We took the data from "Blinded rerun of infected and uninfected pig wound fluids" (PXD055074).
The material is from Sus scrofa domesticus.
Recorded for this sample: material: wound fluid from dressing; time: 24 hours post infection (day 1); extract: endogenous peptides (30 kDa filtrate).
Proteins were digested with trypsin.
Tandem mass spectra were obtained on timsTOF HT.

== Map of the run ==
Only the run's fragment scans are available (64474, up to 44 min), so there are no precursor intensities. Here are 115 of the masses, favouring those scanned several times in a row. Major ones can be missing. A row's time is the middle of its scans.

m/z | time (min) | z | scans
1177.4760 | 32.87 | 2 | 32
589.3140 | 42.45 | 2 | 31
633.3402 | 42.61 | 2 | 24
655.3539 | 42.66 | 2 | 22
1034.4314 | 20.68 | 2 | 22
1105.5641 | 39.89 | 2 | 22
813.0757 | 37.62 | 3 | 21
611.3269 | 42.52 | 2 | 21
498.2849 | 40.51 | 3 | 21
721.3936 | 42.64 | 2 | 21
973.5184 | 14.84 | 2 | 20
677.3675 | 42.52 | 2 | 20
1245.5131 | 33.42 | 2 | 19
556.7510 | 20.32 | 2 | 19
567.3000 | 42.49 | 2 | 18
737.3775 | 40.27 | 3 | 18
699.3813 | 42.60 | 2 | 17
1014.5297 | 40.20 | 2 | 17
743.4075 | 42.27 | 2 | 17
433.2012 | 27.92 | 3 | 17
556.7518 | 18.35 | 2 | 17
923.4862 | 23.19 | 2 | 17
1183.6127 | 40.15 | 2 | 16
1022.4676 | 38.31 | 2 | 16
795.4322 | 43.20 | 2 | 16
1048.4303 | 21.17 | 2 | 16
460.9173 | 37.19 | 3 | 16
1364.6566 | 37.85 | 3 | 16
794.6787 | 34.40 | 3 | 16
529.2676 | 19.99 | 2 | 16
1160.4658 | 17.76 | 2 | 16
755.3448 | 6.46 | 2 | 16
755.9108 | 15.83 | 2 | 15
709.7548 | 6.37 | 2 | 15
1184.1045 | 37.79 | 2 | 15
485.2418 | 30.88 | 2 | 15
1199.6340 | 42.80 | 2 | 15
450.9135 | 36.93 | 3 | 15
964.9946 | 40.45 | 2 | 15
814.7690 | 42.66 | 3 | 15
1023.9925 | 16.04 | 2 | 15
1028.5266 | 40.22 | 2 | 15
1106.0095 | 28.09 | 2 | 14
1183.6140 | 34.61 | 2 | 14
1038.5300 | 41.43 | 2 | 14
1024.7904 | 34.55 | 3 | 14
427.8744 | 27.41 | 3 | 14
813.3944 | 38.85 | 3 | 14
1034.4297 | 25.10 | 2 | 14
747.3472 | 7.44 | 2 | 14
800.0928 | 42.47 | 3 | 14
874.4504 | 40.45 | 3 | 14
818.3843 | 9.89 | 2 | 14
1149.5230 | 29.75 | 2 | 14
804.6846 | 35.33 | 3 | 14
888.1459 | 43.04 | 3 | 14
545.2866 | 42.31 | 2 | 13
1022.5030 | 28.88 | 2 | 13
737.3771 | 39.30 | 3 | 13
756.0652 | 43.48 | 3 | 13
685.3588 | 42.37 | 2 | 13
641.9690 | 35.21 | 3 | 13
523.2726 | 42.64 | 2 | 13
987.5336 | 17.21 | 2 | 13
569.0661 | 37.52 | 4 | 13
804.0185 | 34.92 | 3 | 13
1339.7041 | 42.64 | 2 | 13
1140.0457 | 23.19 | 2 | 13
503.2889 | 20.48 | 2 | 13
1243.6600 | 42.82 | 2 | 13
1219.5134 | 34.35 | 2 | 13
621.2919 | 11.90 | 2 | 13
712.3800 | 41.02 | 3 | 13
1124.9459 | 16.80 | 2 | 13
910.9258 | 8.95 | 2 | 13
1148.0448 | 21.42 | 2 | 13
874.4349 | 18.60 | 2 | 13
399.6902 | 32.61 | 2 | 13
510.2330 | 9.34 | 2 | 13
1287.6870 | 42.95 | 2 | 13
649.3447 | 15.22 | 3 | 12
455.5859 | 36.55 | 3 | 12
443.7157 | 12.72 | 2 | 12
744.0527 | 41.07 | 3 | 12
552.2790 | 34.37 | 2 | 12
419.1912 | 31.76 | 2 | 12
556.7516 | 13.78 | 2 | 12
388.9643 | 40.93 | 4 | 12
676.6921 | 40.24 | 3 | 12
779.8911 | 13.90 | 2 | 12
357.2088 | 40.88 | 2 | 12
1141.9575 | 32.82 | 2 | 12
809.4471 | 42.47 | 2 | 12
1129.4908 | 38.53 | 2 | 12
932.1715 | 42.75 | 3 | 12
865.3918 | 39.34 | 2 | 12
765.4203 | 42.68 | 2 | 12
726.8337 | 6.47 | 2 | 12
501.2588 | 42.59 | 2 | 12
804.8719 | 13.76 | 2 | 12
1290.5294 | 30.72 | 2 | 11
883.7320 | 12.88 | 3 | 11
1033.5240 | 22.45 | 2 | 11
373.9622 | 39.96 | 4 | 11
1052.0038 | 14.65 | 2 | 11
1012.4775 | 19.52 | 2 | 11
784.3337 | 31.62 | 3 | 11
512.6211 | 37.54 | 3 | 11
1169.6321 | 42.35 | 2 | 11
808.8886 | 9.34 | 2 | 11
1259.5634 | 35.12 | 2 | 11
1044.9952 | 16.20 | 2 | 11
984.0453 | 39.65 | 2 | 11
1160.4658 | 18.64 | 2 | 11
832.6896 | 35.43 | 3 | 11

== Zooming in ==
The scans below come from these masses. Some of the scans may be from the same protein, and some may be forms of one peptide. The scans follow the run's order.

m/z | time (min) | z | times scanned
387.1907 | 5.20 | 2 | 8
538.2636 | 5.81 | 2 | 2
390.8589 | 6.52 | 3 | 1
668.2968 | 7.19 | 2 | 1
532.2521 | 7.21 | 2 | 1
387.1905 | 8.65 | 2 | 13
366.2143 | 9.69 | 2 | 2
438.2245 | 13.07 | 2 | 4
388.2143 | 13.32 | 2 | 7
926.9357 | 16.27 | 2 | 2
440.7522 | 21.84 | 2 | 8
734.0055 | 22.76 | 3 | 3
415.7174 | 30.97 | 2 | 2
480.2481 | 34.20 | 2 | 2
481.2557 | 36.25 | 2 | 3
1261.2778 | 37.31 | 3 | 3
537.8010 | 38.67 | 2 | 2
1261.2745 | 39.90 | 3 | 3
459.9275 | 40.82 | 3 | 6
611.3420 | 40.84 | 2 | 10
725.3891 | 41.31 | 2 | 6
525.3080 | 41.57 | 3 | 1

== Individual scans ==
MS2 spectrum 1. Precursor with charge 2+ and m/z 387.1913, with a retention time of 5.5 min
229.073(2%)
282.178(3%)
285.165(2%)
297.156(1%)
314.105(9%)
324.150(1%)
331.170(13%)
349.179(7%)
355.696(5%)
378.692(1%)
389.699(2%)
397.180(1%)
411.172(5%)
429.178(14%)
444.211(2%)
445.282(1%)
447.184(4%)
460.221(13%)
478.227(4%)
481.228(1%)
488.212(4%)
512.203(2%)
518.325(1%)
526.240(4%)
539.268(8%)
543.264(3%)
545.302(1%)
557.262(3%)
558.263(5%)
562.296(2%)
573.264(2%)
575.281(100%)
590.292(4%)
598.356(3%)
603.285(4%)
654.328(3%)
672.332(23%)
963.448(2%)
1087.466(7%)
Annotation: y4 at 478.227, y5 at 575.281, y6 at 672.332, y4-H2O at 460.221, y5-H2O at 557.262, y6-H2O at 654.328
Best hit: TPPSDTR - 90%
Source protein: Myomesin-3 (MYOM3, A0A4X1VZ22)

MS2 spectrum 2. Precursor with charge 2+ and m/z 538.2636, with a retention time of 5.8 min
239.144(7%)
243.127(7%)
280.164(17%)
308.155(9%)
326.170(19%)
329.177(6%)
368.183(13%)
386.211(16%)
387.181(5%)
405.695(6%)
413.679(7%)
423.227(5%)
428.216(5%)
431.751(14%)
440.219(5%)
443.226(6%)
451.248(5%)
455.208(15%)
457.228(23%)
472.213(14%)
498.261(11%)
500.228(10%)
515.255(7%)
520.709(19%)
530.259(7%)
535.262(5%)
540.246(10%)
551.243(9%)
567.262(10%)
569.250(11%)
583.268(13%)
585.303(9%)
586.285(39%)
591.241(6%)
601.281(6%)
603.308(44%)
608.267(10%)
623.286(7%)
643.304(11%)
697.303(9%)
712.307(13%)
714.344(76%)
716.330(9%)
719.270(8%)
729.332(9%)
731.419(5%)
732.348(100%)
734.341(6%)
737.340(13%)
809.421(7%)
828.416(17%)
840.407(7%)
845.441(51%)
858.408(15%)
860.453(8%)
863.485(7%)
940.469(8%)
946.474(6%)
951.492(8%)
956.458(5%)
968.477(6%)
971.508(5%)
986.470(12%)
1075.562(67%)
Annotation: y5 at 603.308, y6 at 732.348, y7 at 845.441, y7^2 at 423.227, y8 at 946.474, b5 at 601.281, b7 at 858.408, b8 at 986.470, y3-NH3 at 329.177, y5-H2O at 585.303, y5-NH3 at 586.285, y6-H2O at 714.344, y7-NH3 at 828.416, b3-H2O at 326.170, b4-H2O at 455.208, b5-H2O at 583.268, b6-H2O at 712.307, b7-H2O at 840.407, b8-H2O at 968.477
Best hit: ETIEQEKQA - 99%
Source protein: Thymosin beta-4 (TMSB4, Q95274) (or a close relative)

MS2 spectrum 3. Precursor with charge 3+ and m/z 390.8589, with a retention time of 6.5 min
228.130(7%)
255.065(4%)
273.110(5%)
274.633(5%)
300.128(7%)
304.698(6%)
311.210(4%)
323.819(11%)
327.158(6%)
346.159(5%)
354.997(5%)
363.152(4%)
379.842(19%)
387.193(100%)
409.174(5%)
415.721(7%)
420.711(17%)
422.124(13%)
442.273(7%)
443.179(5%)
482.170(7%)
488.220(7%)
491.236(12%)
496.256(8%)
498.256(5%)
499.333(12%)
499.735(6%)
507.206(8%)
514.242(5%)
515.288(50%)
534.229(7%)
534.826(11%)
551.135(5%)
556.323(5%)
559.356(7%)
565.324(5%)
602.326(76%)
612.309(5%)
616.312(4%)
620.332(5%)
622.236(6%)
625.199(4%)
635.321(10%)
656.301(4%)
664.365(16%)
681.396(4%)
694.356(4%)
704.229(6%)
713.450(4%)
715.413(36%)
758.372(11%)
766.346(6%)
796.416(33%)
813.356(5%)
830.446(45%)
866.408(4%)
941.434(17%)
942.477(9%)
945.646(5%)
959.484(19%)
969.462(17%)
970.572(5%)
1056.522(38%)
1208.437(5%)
Annotation: y3 at 387.193, y4 at 515.288, y5 at 602.326, y6 at 715.413, y7 at 830.446, y7^2 at 415.721, y8 at 959.484, y9 at 1056.522, b6 at 656.301
Best hit: NPEDLSKPDR - 99%
Source protein: Fibrinogen gamma chain (FGG, A0A8D0SAB4)

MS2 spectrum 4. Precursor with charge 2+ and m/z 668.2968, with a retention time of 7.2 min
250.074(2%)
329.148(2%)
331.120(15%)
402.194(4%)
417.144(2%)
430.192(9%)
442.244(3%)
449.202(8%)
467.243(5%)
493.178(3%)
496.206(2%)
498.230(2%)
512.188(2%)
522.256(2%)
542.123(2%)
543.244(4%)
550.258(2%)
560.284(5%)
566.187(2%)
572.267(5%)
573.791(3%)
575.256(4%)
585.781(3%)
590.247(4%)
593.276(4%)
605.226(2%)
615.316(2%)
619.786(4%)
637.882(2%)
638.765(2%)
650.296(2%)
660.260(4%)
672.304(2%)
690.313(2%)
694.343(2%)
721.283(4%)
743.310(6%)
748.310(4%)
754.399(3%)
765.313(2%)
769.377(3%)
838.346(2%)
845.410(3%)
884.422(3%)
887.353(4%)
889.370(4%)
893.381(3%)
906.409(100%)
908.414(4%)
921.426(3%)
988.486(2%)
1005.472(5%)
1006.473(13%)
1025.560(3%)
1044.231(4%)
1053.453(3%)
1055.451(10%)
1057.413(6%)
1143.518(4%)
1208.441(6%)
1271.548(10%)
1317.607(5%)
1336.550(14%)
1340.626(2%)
Annotation: y5 at 593.276, y8 at 906.409, y9 at 1005.472, b3 at 331.120, b4 at 430.192, b7 at 743.310, y5-H2O at 575.256, y8-NH3 at 889.370, a4 at 402.194
Best hit: SDQVPDTESETK - 30%
Source protein: Complement C3 (C3, P01025), if the peptide is right

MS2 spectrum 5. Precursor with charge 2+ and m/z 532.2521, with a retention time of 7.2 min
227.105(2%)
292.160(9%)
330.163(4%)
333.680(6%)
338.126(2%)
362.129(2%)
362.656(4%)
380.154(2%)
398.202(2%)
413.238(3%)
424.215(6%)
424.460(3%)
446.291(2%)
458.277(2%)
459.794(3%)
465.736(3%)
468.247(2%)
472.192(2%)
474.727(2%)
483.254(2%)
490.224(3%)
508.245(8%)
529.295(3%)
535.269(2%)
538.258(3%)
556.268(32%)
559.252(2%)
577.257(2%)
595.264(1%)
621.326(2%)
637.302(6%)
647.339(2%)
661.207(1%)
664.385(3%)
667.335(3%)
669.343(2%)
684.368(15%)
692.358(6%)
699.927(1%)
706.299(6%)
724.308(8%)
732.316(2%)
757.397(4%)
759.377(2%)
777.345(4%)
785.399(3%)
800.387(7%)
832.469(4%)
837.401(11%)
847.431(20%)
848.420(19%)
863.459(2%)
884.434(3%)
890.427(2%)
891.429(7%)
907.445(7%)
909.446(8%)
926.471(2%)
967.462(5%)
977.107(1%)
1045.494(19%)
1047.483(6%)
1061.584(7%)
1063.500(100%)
Annotation: y5 at 556.268, y6 at 684.368, y7 at 847.431, y7^2 at 424.215, b4 at 508.245, b5 at 595.264, b6 at 724.308, b6^2 at 362.656, b7 at 837.401, y5-H2O at 538.258, y6-NH3 at 667.335, y6-H2O^2 at 333.680, y8-H2O^2 at 465.736, b3-H2O at 362.129, b4-H2O at 490.224, b5-H2O at 577.257, b6-H2O at 706.299, b8-H2O at 890.427, parent at 1063.500, internal SEI at 330.163
Best hit: DTYKSEIAH - 99%
Source protein: Albumin (ALB, P08835)

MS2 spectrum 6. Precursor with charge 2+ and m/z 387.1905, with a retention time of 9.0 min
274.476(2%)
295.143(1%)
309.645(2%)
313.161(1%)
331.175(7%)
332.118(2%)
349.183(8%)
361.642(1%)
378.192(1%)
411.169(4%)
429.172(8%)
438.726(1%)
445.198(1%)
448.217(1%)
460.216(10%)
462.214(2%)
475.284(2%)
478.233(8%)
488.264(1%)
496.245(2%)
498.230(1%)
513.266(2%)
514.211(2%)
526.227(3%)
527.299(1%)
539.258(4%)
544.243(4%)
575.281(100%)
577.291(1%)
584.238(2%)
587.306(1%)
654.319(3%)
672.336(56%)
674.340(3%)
Same precursor as scan 1, but 4 min later. Recurring here: scan 1's y4, y5 and y6.
Annotation: y4 at 478.233, y5 at 575.281, y6 at 672.336, y4-H2O at 460.216, y6-H2O at 654.319, parent-H2O^2 at 378.192
Best hit: TPPSDTR - 70%
Source protein: Myomesin-3 (MYOM3, A0A4X1VZ22), if the peptide is right

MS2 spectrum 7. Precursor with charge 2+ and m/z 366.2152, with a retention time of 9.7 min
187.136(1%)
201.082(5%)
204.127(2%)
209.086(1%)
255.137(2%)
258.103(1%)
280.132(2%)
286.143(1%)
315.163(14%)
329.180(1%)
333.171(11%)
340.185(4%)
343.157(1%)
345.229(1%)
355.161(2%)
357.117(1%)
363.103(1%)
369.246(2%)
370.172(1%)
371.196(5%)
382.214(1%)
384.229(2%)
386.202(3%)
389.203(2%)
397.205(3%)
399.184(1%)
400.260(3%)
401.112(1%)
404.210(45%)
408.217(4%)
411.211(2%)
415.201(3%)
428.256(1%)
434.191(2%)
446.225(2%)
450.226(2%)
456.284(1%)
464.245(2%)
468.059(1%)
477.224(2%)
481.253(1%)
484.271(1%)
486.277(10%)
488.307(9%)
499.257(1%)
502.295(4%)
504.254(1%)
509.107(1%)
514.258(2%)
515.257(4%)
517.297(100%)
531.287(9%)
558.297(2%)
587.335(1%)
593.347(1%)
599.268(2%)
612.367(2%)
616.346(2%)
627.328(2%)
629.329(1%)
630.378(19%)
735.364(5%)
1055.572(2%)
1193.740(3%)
Annotation: y3 at 333.171, y4 at 404.210, y5 at 517.297, y6 at 630.378, y3-H2O at 315.163, y4-H2O at 386.202, y6-H2O at 612.367
Best hit: TLIAEGK - 95%
Source protein: Complement C3 (C3, P01025)

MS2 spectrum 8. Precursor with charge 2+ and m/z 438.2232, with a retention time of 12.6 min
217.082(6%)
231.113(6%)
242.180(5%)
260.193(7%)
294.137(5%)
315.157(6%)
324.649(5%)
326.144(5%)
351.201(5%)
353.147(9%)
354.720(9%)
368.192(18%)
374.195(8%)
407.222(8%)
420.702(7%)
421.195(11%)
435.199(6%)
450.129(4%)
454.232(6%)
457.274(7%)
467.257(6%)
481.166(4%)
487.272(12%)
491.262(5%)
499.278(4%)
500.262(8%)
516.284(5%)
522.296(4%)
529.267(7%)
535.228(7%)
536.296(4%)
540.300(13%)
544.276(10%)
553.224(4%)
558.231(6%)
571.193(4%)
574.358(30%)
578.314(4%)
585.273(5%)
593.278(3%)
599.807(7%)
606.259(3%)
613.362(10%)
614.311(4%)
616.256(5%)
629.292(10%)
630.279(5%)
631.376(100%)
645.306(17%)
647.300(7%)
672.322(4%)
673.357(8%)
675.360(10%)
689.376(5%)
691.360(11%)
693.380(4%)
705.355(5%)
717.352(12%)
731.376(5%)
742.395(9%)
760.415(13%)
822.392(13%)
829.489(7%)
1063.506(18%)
Annotation: y2 at 260.193, y5 at 574.358, y6 at 631.376, y7 at 760.415, b6 at 616.256, y6-H2O at 613.362, y7-H2O at 742.395, a2 at 217.082
Best hit: DEGNSILK - 95%
Source protein: Coagulation factor V (F5, Q9GLP1)

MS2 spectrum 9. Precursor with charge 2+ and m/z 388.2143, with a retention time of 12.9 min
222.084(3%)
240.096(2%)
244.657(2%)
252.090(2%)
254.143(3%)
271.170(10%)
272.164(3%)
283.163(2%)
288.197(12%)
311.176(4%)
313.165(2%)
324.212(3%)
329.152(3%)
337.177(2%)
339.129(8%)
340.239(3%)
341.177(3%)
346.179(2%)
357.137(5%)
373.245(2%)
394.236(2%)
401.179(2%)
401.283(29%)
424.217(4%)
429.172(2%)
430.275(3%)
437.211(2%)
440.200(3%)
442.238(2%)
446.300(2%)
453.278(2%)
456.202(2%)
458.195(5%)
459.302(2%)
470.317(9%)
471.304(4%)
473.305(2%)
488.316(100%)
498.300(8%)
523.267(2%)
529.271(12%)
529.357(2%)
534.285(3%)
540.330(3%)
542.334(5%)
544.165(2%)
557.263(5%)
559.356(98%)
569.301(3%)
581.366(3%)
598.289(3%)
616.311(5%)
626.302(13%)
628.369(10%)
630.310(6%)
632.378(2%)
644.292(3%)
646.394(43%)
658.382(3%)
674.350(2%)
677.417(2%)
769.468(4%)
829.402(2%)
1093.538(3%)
Annotation: y3 at 401.283, y4 at 488.316, y5 at 559.356, y6 at 646.394, y4-H2O at 470.317, y5-NH3 at 542.334, y6-H2O at 628.369, b4-H2O at 357.137
Best hit: ESASLLR - 98%
Source protein: Complement C3 (C3, P01025)

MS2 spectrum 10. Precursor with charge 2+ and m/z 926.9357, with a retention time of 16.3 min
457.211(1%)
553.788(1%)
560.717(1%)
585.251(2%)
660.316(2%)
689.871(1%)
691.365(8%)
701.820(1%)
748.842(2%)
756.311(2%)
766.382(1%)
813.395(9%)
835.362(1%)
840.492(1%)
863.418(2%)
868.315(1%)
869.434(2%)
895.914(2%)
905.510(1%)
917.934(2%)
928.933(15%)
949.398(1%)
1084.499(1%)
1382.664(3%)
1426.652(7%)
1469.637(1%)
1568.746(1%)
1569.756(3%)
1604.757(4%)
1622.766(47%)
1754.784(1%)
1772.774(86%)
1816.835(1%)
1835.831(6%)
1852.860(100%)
Annotation: y8 at 869.434, y15 at 1622.766, b5 at 585.251, b7 at 756.311, y15-H2O at 1604.757, b8-NH3 at 868.315, parent-H2O^2 at 917.934, parent at 1852.860
Best hit: TEPEQNGEVVHTPETSV - 80%
Source protein: Solute carrier family 16 member 3 (SLC16A3, A0A8D1Y8G9), if the peptide is right

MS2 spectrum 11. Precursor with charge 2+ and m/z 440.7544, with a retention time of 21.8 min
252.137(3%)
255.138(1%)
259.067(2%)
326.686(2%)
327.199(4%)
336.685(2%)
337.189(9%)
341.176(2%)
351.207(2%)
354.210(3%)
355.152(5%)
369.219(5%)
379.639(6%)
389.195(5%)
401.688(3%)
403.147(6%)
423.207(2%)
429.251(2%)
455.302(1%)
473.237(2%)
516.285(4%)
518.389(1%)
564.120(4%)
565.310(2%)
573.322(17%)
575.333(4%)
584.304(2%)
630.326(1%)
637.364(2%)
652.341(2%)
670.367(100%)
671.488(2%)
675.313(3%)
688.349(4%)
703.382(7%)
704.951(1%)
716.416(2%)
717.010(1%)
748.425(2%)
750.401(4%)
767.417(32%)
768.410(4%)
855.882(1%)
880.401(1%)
Annotation: y3 at 369.219, y4 at 516.285, y5 at 573.322, y6 at 670.367, y7 at 767.417, y7-NH3 at 750.401
Best hit: IPPGFPPR - 90%
Source protein: Antibacterial protein PR-39 (PR39, P80054)

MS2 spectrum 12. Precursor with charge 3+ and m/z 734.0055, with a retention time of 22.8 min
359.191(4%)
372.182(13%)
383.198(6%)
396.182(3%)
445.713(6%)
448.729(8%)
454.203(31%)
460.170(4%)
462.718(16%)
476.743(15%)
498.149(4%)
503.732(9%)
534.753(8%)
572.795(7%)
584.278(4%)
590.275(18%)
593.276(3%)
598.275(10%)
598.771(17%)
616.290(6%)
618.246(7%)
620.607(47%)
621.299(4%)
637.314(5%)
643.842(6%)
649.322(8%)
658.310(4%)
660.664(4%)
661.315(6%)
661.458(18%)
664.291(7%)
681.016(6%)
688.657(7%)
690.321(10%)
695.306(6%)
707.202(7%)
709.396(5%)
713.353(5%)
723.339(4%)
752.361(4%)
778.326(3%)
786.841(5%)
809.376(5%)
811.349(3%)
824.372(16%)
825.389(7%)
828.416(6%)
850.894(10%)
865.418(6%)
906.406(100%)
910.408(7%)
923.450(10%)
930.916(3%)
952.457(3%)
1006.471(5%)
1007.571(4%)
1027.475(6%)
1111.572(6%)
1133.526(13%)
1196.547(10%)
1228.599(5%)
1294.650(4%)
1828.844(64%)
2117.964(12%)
Annotation: y5 at 593.276, y8 at 906.406, y10 at 1133.526, y17 at 1828.844, b3 at 372.182, b6 at 637.314, b7 at 752.361, b8 at 865.418, b9 at 952.457, y3-H2O at 359.191, y7-H2O^2 at 396.182, y15-NH3^2 at 809.376, y19-NH3^2 at 1027.475
Best hit: EEIPPADLSDQVPDTESETK - 90%
Source protein: Complement C3 (C3, P01025)

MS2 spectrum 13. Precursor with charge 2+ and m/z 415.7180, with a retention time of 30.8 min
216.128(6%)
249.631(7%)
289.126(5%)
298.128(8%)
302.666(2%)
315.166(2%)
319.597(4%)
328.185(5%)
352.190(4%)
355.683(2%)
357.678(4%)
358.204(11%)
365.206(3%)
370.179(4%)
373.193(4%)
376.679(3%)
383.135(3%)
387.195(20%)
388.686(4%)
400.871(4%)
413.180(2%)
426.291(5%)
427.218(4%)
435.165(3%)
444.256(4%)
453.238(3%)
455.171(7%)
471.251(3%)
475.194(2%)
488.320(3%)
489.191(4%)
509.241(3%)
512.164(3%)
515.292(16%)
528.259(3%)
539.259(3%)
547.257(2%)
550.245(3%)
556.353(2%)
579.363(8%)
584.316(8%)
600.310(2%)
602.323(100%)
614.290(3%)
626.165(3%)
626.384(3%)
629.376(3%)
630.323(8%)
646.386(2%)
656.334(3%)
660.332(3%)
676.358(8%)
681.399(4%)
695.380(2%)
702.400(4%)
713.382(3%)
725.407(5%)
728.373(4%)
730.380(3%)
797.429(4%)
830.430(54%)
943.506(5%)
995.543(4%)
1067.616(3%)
Relative to scan 3, this peptide measures about 340.13 Da lighter. Shared peaks include that scan's y3, y4 and y5.
Annotation: y3 at 387.195, y4 at 515.292, y5 at 602.323, y6^2 at 358.204, b6 at 656.334, y3-NH3 at 370.179, y5-H2O at 584.316, b4-NH3 at 427.218, parent at 830.430
Best hit: DLSKPDR - 98%
Source protein: Fibrinogen gamma chain (FGG, A0A8D0SAB4)

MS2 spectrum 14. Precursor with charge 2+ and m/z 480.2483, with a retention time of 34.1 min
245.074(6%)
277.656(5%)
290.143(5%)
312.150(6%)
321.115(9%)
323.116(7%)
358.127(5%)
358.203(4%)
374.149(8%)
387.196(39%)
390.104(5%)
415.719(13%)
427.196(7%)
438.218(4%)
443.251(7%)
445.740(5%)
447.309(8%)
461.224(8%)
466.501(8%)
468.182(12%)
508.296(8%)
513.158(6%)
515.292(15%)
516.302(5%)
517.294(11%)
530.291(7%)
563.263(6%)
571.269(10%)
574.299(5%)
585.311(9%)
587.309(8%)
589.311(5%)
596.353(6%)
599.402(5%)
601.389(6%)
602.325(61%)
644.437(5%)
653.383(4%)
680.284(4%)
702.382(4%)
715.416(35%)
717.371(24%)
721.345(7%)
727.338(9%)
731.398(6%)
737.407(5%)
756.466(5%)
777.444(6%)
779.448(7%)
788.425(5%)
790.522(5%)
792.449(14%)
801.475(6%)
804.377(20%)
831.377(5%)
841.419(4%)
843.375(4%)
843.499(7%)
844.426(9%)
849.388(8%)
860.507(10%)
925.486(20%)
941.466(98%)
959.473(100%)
Relative to scan 13, this peptide measures about 129.06 Da heavier. The peaks in common include scan 13's y3, y4, y5 and y6^2.
Annotation: y2 at 290.143, y3 at 387.196, y4 at 515.292, y5 at 602.325, y6 at 715.416, y6^2 at 358.203, y7^2 at 415.719, b2 at 245.074, parent at 959.473
Best hit: EDLSKPDR - 99%
Source protein: Fibrinogen gamma chain (FGG, A0A8D0SAB4)

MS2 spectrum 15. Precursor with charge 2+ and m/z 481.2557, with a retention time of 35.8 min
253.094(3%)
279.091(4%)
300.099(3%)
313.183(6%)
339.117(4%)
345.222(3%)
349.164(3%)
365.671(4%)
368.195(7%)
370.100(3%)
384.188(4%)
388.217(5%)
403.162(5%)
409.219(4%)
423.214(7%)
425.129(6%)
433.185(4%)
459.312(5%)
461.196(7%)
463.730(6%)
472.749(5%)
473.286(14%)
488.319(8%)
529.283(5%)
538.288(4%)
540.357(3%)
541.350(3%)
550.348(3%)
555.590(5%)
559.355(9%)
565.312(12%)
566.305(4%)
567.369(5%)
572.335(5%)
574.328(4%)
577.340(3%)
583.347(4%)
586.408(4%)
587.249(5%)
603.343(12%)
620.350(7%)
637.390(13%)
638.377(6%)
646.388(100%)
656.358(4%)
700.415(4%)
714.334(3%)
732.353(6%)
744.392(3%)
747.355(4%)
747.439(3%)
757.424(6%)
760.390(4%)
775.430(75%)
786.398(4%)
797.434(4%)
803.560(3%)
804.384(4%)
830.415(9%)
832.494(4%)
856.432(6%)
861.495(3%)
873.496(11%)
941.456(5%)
Compared with scan 9, this peptide measures about 186.08 Da heavier. The peaks in common include that scan's y4, y5 and y6.
Annotation: y4 at 488.319, y5 at 559.355, y6 at 646.388, y7 at 775.430, y7^2 at 388.217, b3 at 403.162, y5-H2O at 541.350, y7-H2O at 757.424, parent-NH3^2 at 472.749
Best hit: WESASLLR - 95%
Source protein: Complement C3 (C3, P01025)

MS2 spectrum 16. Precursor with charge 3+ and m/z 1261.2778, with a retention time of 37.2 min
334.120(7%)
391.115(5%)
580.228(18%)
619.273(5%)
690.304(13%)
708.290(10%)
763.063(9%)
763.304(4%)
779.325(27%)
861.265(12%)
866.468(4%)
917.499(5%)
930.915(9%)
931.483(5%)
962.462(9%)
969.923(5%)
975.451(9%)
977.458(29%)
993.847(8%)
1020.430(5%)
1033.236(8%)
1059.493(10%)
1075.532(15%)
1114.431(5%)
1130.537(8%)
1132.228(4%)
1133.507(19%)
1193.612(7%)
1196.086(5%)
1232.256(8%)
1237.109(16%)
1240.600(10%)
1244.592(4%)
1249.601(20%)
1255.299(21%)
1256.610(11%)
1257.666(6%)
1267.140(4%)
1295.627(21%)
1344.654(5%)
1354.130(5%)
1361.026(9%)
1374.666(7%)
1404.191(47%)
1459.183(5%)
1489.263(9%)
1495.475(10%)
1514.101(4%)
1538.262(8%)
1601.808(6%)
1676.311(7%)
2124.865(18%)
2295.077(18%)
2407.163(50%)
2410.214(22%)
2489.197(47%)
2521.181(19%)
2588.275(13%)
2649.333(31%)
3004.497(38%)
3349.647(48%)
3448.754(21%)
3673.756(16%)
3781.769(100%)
Annotation: y3 at 334.120, y5 at 580.228, y6 at 708.290, y7 at 779.325, y9 at 975.451, y11 at 1133.507, y13 at 1374.666, y22^2 at 1196.086, y23^2 at 1244.592, y27^2 at 1459.183, b21 at 2295.077, b24 at 2649.333, b26^2 at 1404.191, b30^2 at 1601.808, b31 at 3349.647, b32 at 3448.754, b25-H2O^2 at 1344.654, parent-H2O^3 at 1255.299
Best hit: EEIPPADLSDQVPDTESETKILLQGTPVAQM[Oxidation]VEDA - 90%
Source protein: Complement C3 (C3, P01025)

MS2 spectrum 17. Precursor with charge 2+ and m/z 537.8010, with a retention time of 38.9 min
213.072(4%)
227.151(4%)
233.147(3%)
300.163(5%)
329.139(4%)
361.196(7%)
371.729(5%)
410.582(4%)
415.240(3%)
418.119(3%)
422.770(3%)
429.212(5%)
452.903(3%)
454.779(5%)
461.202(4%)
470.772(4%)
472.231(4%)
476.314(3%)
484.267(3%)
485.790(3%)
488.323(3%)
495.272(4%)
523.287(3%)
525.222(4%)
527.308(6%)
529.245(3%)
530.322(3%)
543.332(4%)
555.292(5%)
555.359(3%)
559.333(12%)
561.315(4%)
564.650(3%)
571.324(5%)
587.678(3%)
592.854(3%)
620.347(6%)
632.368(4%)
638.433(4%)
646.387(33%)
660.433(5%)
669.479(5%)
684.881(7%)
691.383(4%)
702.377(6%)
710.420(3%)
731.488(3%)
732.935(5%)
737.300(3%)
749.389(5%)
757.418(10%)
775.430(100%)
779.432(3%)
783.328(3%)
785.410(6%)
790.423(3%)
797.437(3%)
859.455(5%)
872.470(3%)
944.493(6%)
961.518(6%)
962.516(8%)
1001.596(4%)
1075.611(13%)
Relative to scan 15, the neutral mass is about 113.09 Da heavier. Recurring here: that scan's y4, y6 and y7.
Annotation: y4 at 488.323, y6 at 646.387, y7 at 775.430, y8 at 961.518, b3 at 429.212, y7-H2O at 757.418, y8-NH3 at 944.493
Best hit: LWESASLLR - 95%
Source protein: Complement C3 (C3, P01025)

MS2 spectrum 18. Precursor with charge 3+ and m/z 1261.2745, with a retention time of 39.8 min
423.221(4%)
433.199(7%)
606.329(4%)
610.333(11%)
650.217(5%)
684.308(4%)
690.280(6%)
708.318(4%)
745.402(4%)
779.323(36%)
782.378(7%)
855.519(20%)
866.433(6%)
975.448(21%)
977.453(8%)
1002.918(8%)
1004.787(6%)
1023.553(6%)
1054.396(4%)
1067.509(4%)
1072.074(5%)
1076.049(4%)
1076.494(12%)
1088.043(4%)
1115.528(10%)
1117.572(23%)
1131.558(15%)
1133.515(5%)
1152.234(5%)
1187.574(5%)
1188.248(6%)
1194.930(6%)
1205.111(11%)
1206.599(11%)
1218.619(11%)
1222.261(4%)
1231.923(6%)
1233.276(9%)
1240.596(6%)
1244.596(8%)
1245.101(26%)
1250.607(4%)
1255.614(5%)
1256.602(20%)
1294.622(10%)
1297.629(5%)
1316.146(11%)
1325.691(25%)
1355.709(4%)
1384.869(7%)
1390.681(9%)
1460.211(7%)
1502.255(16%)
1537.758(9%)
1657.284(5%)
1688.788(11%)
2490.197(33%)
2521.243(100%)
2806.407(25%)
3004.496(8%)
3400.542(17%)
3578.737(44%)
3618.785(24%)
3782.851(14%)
The same precursor as scan 16, but 3 min later. Shared peaks include scan 16's y7, y9, y11 and y23^2.
Annotation: y4 at 433.199, y7 at 779.323, y9 at 975.448, y10 at 1076.494, y11 at 1133.515, y20^2 at 1088.043, y23^2 at 1244.596, y31^2 at 1657.284, b10 at 1067.509, b12 at 1294.622, b23 at 2521.243, b28^2 at 1502.255, b29^2 at 1537.758, y6-H2O at 690.280, y22-NH3^2 at 1187.574, b24-H2O^2 at 1316.146, parent-NH3^3 at 1255.614
Best hit: EEIPPADLSDQVPDTESETKILLQGTPVAQM[Oxidation]VEDA - 90%
Source protein: Complement C3 (C3, P01025)

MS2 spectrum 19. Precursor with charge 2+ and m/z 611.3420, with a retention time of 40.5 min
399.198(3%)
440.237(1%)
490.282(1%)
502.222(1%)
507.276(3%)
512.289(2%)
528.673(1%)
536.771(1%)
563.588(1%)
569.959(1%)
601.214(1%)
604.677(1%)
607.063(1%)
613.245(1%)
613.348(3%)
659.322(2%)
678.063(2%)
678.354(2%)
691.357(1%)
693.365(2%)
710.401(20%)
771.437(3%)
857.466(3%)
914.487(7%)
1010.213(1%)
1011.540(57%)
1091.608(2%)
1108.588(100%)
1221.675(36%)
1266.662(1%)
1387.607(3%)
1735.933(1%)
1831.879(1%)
Against scan 11, the neutral mass is about 341.18 Da heavier. Shifted by that mass: that scan's y3 to 710.401 (y6 here), y4 to 857.466 (y7 here), y5 to 914.487 (y8 here), y6 to 1011.540 (y9 here), y7 to 1108.588 (y10 here).
Annotation: y5 at 613.348, y6 at 710.401, y7 at 857.466, y8 at 914.487, y9 at 1011.540, y10 at 1108.588, b5 at 512.289, y6-NH3 at 693.365, parent at 1221.675
Best hit: IPPGFPPRFPP - 99%
Source protein: Antibacterial protein PR-39 (PR39, P80054)

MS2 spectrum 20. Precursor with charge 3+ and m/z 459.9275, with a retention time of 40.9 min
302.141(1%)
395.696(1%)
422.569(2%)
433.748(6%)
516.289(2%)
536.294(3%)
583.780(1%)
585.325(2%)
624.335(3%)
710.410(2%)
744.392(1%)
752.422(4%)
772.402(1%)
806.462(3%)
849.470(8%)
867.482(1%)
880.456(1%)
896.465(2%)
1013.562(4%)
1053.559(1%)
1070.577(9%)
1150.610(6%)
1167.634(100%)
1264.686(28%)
Relative to scan 19, this peptide measures about 156.09 Da heavier. Moved by the same mass: that scan's y7 to 1013.562 (y8 here), y8 to 1070.577 (y9 here), y9 to 1167.634 (y10 here), y10 to 1264.686 (y11 here).
Annotation: y4 at 516.289, y7^2 at 433.748, y8 at 1013.562, y9 at 1070.577, y10 at 1167.634, y11 at 1264.686, y6-NH3 at 752.422, y7-NH3 at 849.470, y9-NH3 at 1053.559, y10-NH3 at 1150.610, y11-NH3^2 at 624.335
Best hit: IPPGFPPRFPPR - 98%
Source protein: Antibacterial protein PR-39 (PR39, P80054)

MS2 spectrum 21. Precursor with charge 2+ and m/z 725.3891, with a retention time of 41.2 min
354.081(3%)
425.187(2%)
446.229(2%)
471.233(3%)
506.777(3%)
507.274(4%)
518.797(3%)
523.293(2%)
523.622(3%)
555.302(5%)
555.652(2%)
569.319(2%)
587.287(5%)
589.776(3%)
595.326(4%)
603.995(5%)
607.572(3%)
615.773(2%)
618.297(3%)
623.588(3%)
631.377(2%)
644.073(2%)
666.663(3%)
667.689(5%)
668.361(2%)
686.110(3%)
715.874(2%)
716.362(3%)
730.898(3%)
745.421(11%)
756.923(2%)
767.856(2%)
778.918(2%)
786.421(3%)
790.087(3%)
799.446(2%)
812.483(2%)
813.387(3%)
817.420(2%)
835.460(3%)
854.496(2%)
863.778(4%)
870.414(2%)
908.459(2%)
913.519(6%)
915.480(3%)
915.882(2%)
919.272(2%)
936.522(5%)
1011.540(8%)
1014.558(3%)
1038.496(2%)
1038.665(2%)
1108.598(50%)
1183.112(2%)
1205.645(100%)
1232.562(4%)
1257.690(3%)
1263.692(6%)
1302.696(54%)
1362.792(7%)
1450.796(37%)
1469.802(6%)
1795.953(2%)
Annotation: -
Best hit: no reliable match

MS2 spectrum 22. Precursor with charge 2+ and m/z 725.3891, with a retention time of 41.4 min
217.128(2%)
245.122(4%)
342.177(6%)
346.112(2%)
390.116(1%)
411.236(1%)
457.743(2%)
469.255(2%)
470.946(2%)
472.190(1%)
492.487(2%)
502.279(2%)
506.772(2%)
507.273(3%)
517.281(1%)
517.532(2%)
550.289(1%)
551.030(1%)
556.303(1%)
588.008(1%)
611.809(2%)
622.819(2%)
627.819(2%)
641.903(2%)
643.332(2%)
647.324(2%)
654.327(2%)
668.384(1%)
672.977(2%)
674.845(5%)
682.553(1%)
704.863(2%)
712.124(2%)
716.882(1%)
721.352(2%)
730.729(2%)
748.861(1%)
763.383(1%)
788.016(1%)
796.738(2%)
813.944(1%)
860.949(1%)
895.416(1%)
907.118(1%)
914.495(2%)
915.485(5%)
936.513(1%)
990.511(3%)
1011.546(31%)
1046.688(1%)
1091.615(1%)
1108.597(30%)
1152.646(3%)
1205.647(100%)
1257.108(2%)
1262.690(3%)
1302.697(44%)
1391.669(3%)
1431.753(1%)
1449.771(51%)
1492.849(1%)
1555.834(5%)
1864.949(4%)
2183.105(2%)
Annotation: -
Best hit: not identified

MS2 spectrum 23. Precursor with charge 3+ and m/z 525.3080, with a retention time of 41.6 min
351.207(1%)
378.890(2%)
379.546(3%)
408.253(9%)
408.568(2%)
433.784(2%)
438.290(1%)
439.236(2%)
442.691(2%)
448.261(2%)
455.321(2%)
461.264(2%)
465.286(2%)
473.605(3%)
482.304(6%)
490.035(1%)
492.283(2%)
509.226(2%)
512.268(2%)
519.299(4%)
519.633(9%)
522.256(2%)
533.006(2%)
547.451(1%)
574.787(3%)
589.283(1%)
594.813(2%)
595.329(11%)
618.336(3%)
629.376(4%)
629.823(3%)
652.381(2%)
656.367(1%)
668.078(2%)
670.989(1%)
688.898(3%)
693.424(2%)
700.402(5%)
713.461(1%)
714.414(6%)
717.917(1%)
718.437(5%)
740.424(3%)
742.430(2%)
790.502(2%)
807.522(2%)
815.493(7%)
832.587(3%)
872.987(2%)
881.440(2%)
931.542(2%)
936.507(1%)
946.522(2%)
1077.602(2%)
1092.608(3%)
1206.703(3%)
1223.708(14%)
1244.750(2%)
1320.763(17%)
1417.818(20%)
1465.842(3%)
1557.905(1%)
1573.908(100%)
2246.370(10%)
Annotation: y4 at 482.304, y10 at 1223.708, y11 at 1320.763, y12 at 1417.818, b3 at 351.207, b4 at 448.261, b5 at 595.329, b8 at 936.507, b9 at 1092.608, b12^2 at 700.402, y4-NH3 at 465.286, y6-NH3 at 718.437, y7-NH3 at 815.493, y7-NH3^2 at 408.253, y11-NH3^2 at 652.381, parent-H2O^3 at 519.299, parent-NH3^3 at 519.633, parent at 1573.908, internal PPPF at 439.236
Best hit: RPPPFFPPRLPPR - 99%
Source protein: Antibacterial protein PR-39 (PR39, P80054)

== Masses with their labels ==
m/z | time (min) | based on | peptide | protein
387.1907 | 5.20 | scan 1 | TPPSDTR | MYOM3
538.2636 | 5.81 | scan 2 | ETIEQEKQA | TMSB4 (or a close relative)
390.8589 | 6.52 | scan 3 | NPEDLSKPDR | FGG
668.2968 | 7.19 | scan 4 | SDQVPDTESETK (only a guess) | C3, if the peptide is right
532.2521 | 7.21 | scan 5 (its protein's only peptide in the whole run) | DTYKSEIAH | ALB (rests on one peptide)
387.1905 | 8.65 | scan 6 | TPPSDTR (uncertain) | MYOM3, if the peptide is right
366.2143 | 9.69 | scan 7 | TLIAEGK | C3
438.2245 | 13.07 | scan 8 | DEGNSILK | F5
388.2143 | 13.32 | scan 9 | ESASLLR | C3
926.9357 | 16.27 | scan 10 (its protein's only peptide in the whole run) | TEPEQNGEVVHTPETSV (uncertain) | SLC16A3, if the peptide is right (rests on one peptide)
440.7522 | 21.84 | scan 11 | IPPGFPPR | PR39
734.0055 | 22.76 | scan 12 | EEIPPADLSDQVPDTESETK | C3
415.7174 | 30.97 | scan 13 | DLSKPDR | FGG
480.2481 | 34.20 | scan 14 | EDLSKPDR | FGG
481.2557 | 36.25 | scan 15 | WESASLLR | C3
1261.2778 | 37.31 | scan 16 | EEIPPADLSDQVPDTESETKILLQGTPVAQM[Oxidation]VEDA | C3
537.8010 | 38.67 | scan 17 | LWESASLLR | C3
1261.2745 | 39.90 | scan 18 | EEIPPADLSDQVPDTESETKILLQGTPVAQM[Oxidation]VEDA | C3
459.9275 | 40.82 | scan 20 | IPPGFPPRFPPR | PR39
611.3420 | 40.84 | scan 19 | IPPGFPPRFPP | PR39
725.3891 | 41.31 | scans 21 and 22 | unknown | -
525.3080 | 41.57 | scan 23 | RPPPFFPPRLPPR | PR39

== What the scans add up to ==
- Scans 3, 13 and 14: 3 peptides of Fibrinogen gamma chain (FGG, A0A8D0SAB4). These scans cover residues 96-105 of its 451 residues.
- Scans 7, 9, 12, 15, 16, 17 and 18: 6 peptides of Complement C3 (C3, P01025). These scans cover residues 958-992, 1310-1318 and 1329-1335 of its 1661 residues. Scan 4 may belong here too.
- Scans 11, 19, 20 and 23: 4 peptides of Antibacterial protein PR-39 (PR39, P80054). These scans cover residues 143-167 of its 172 residues.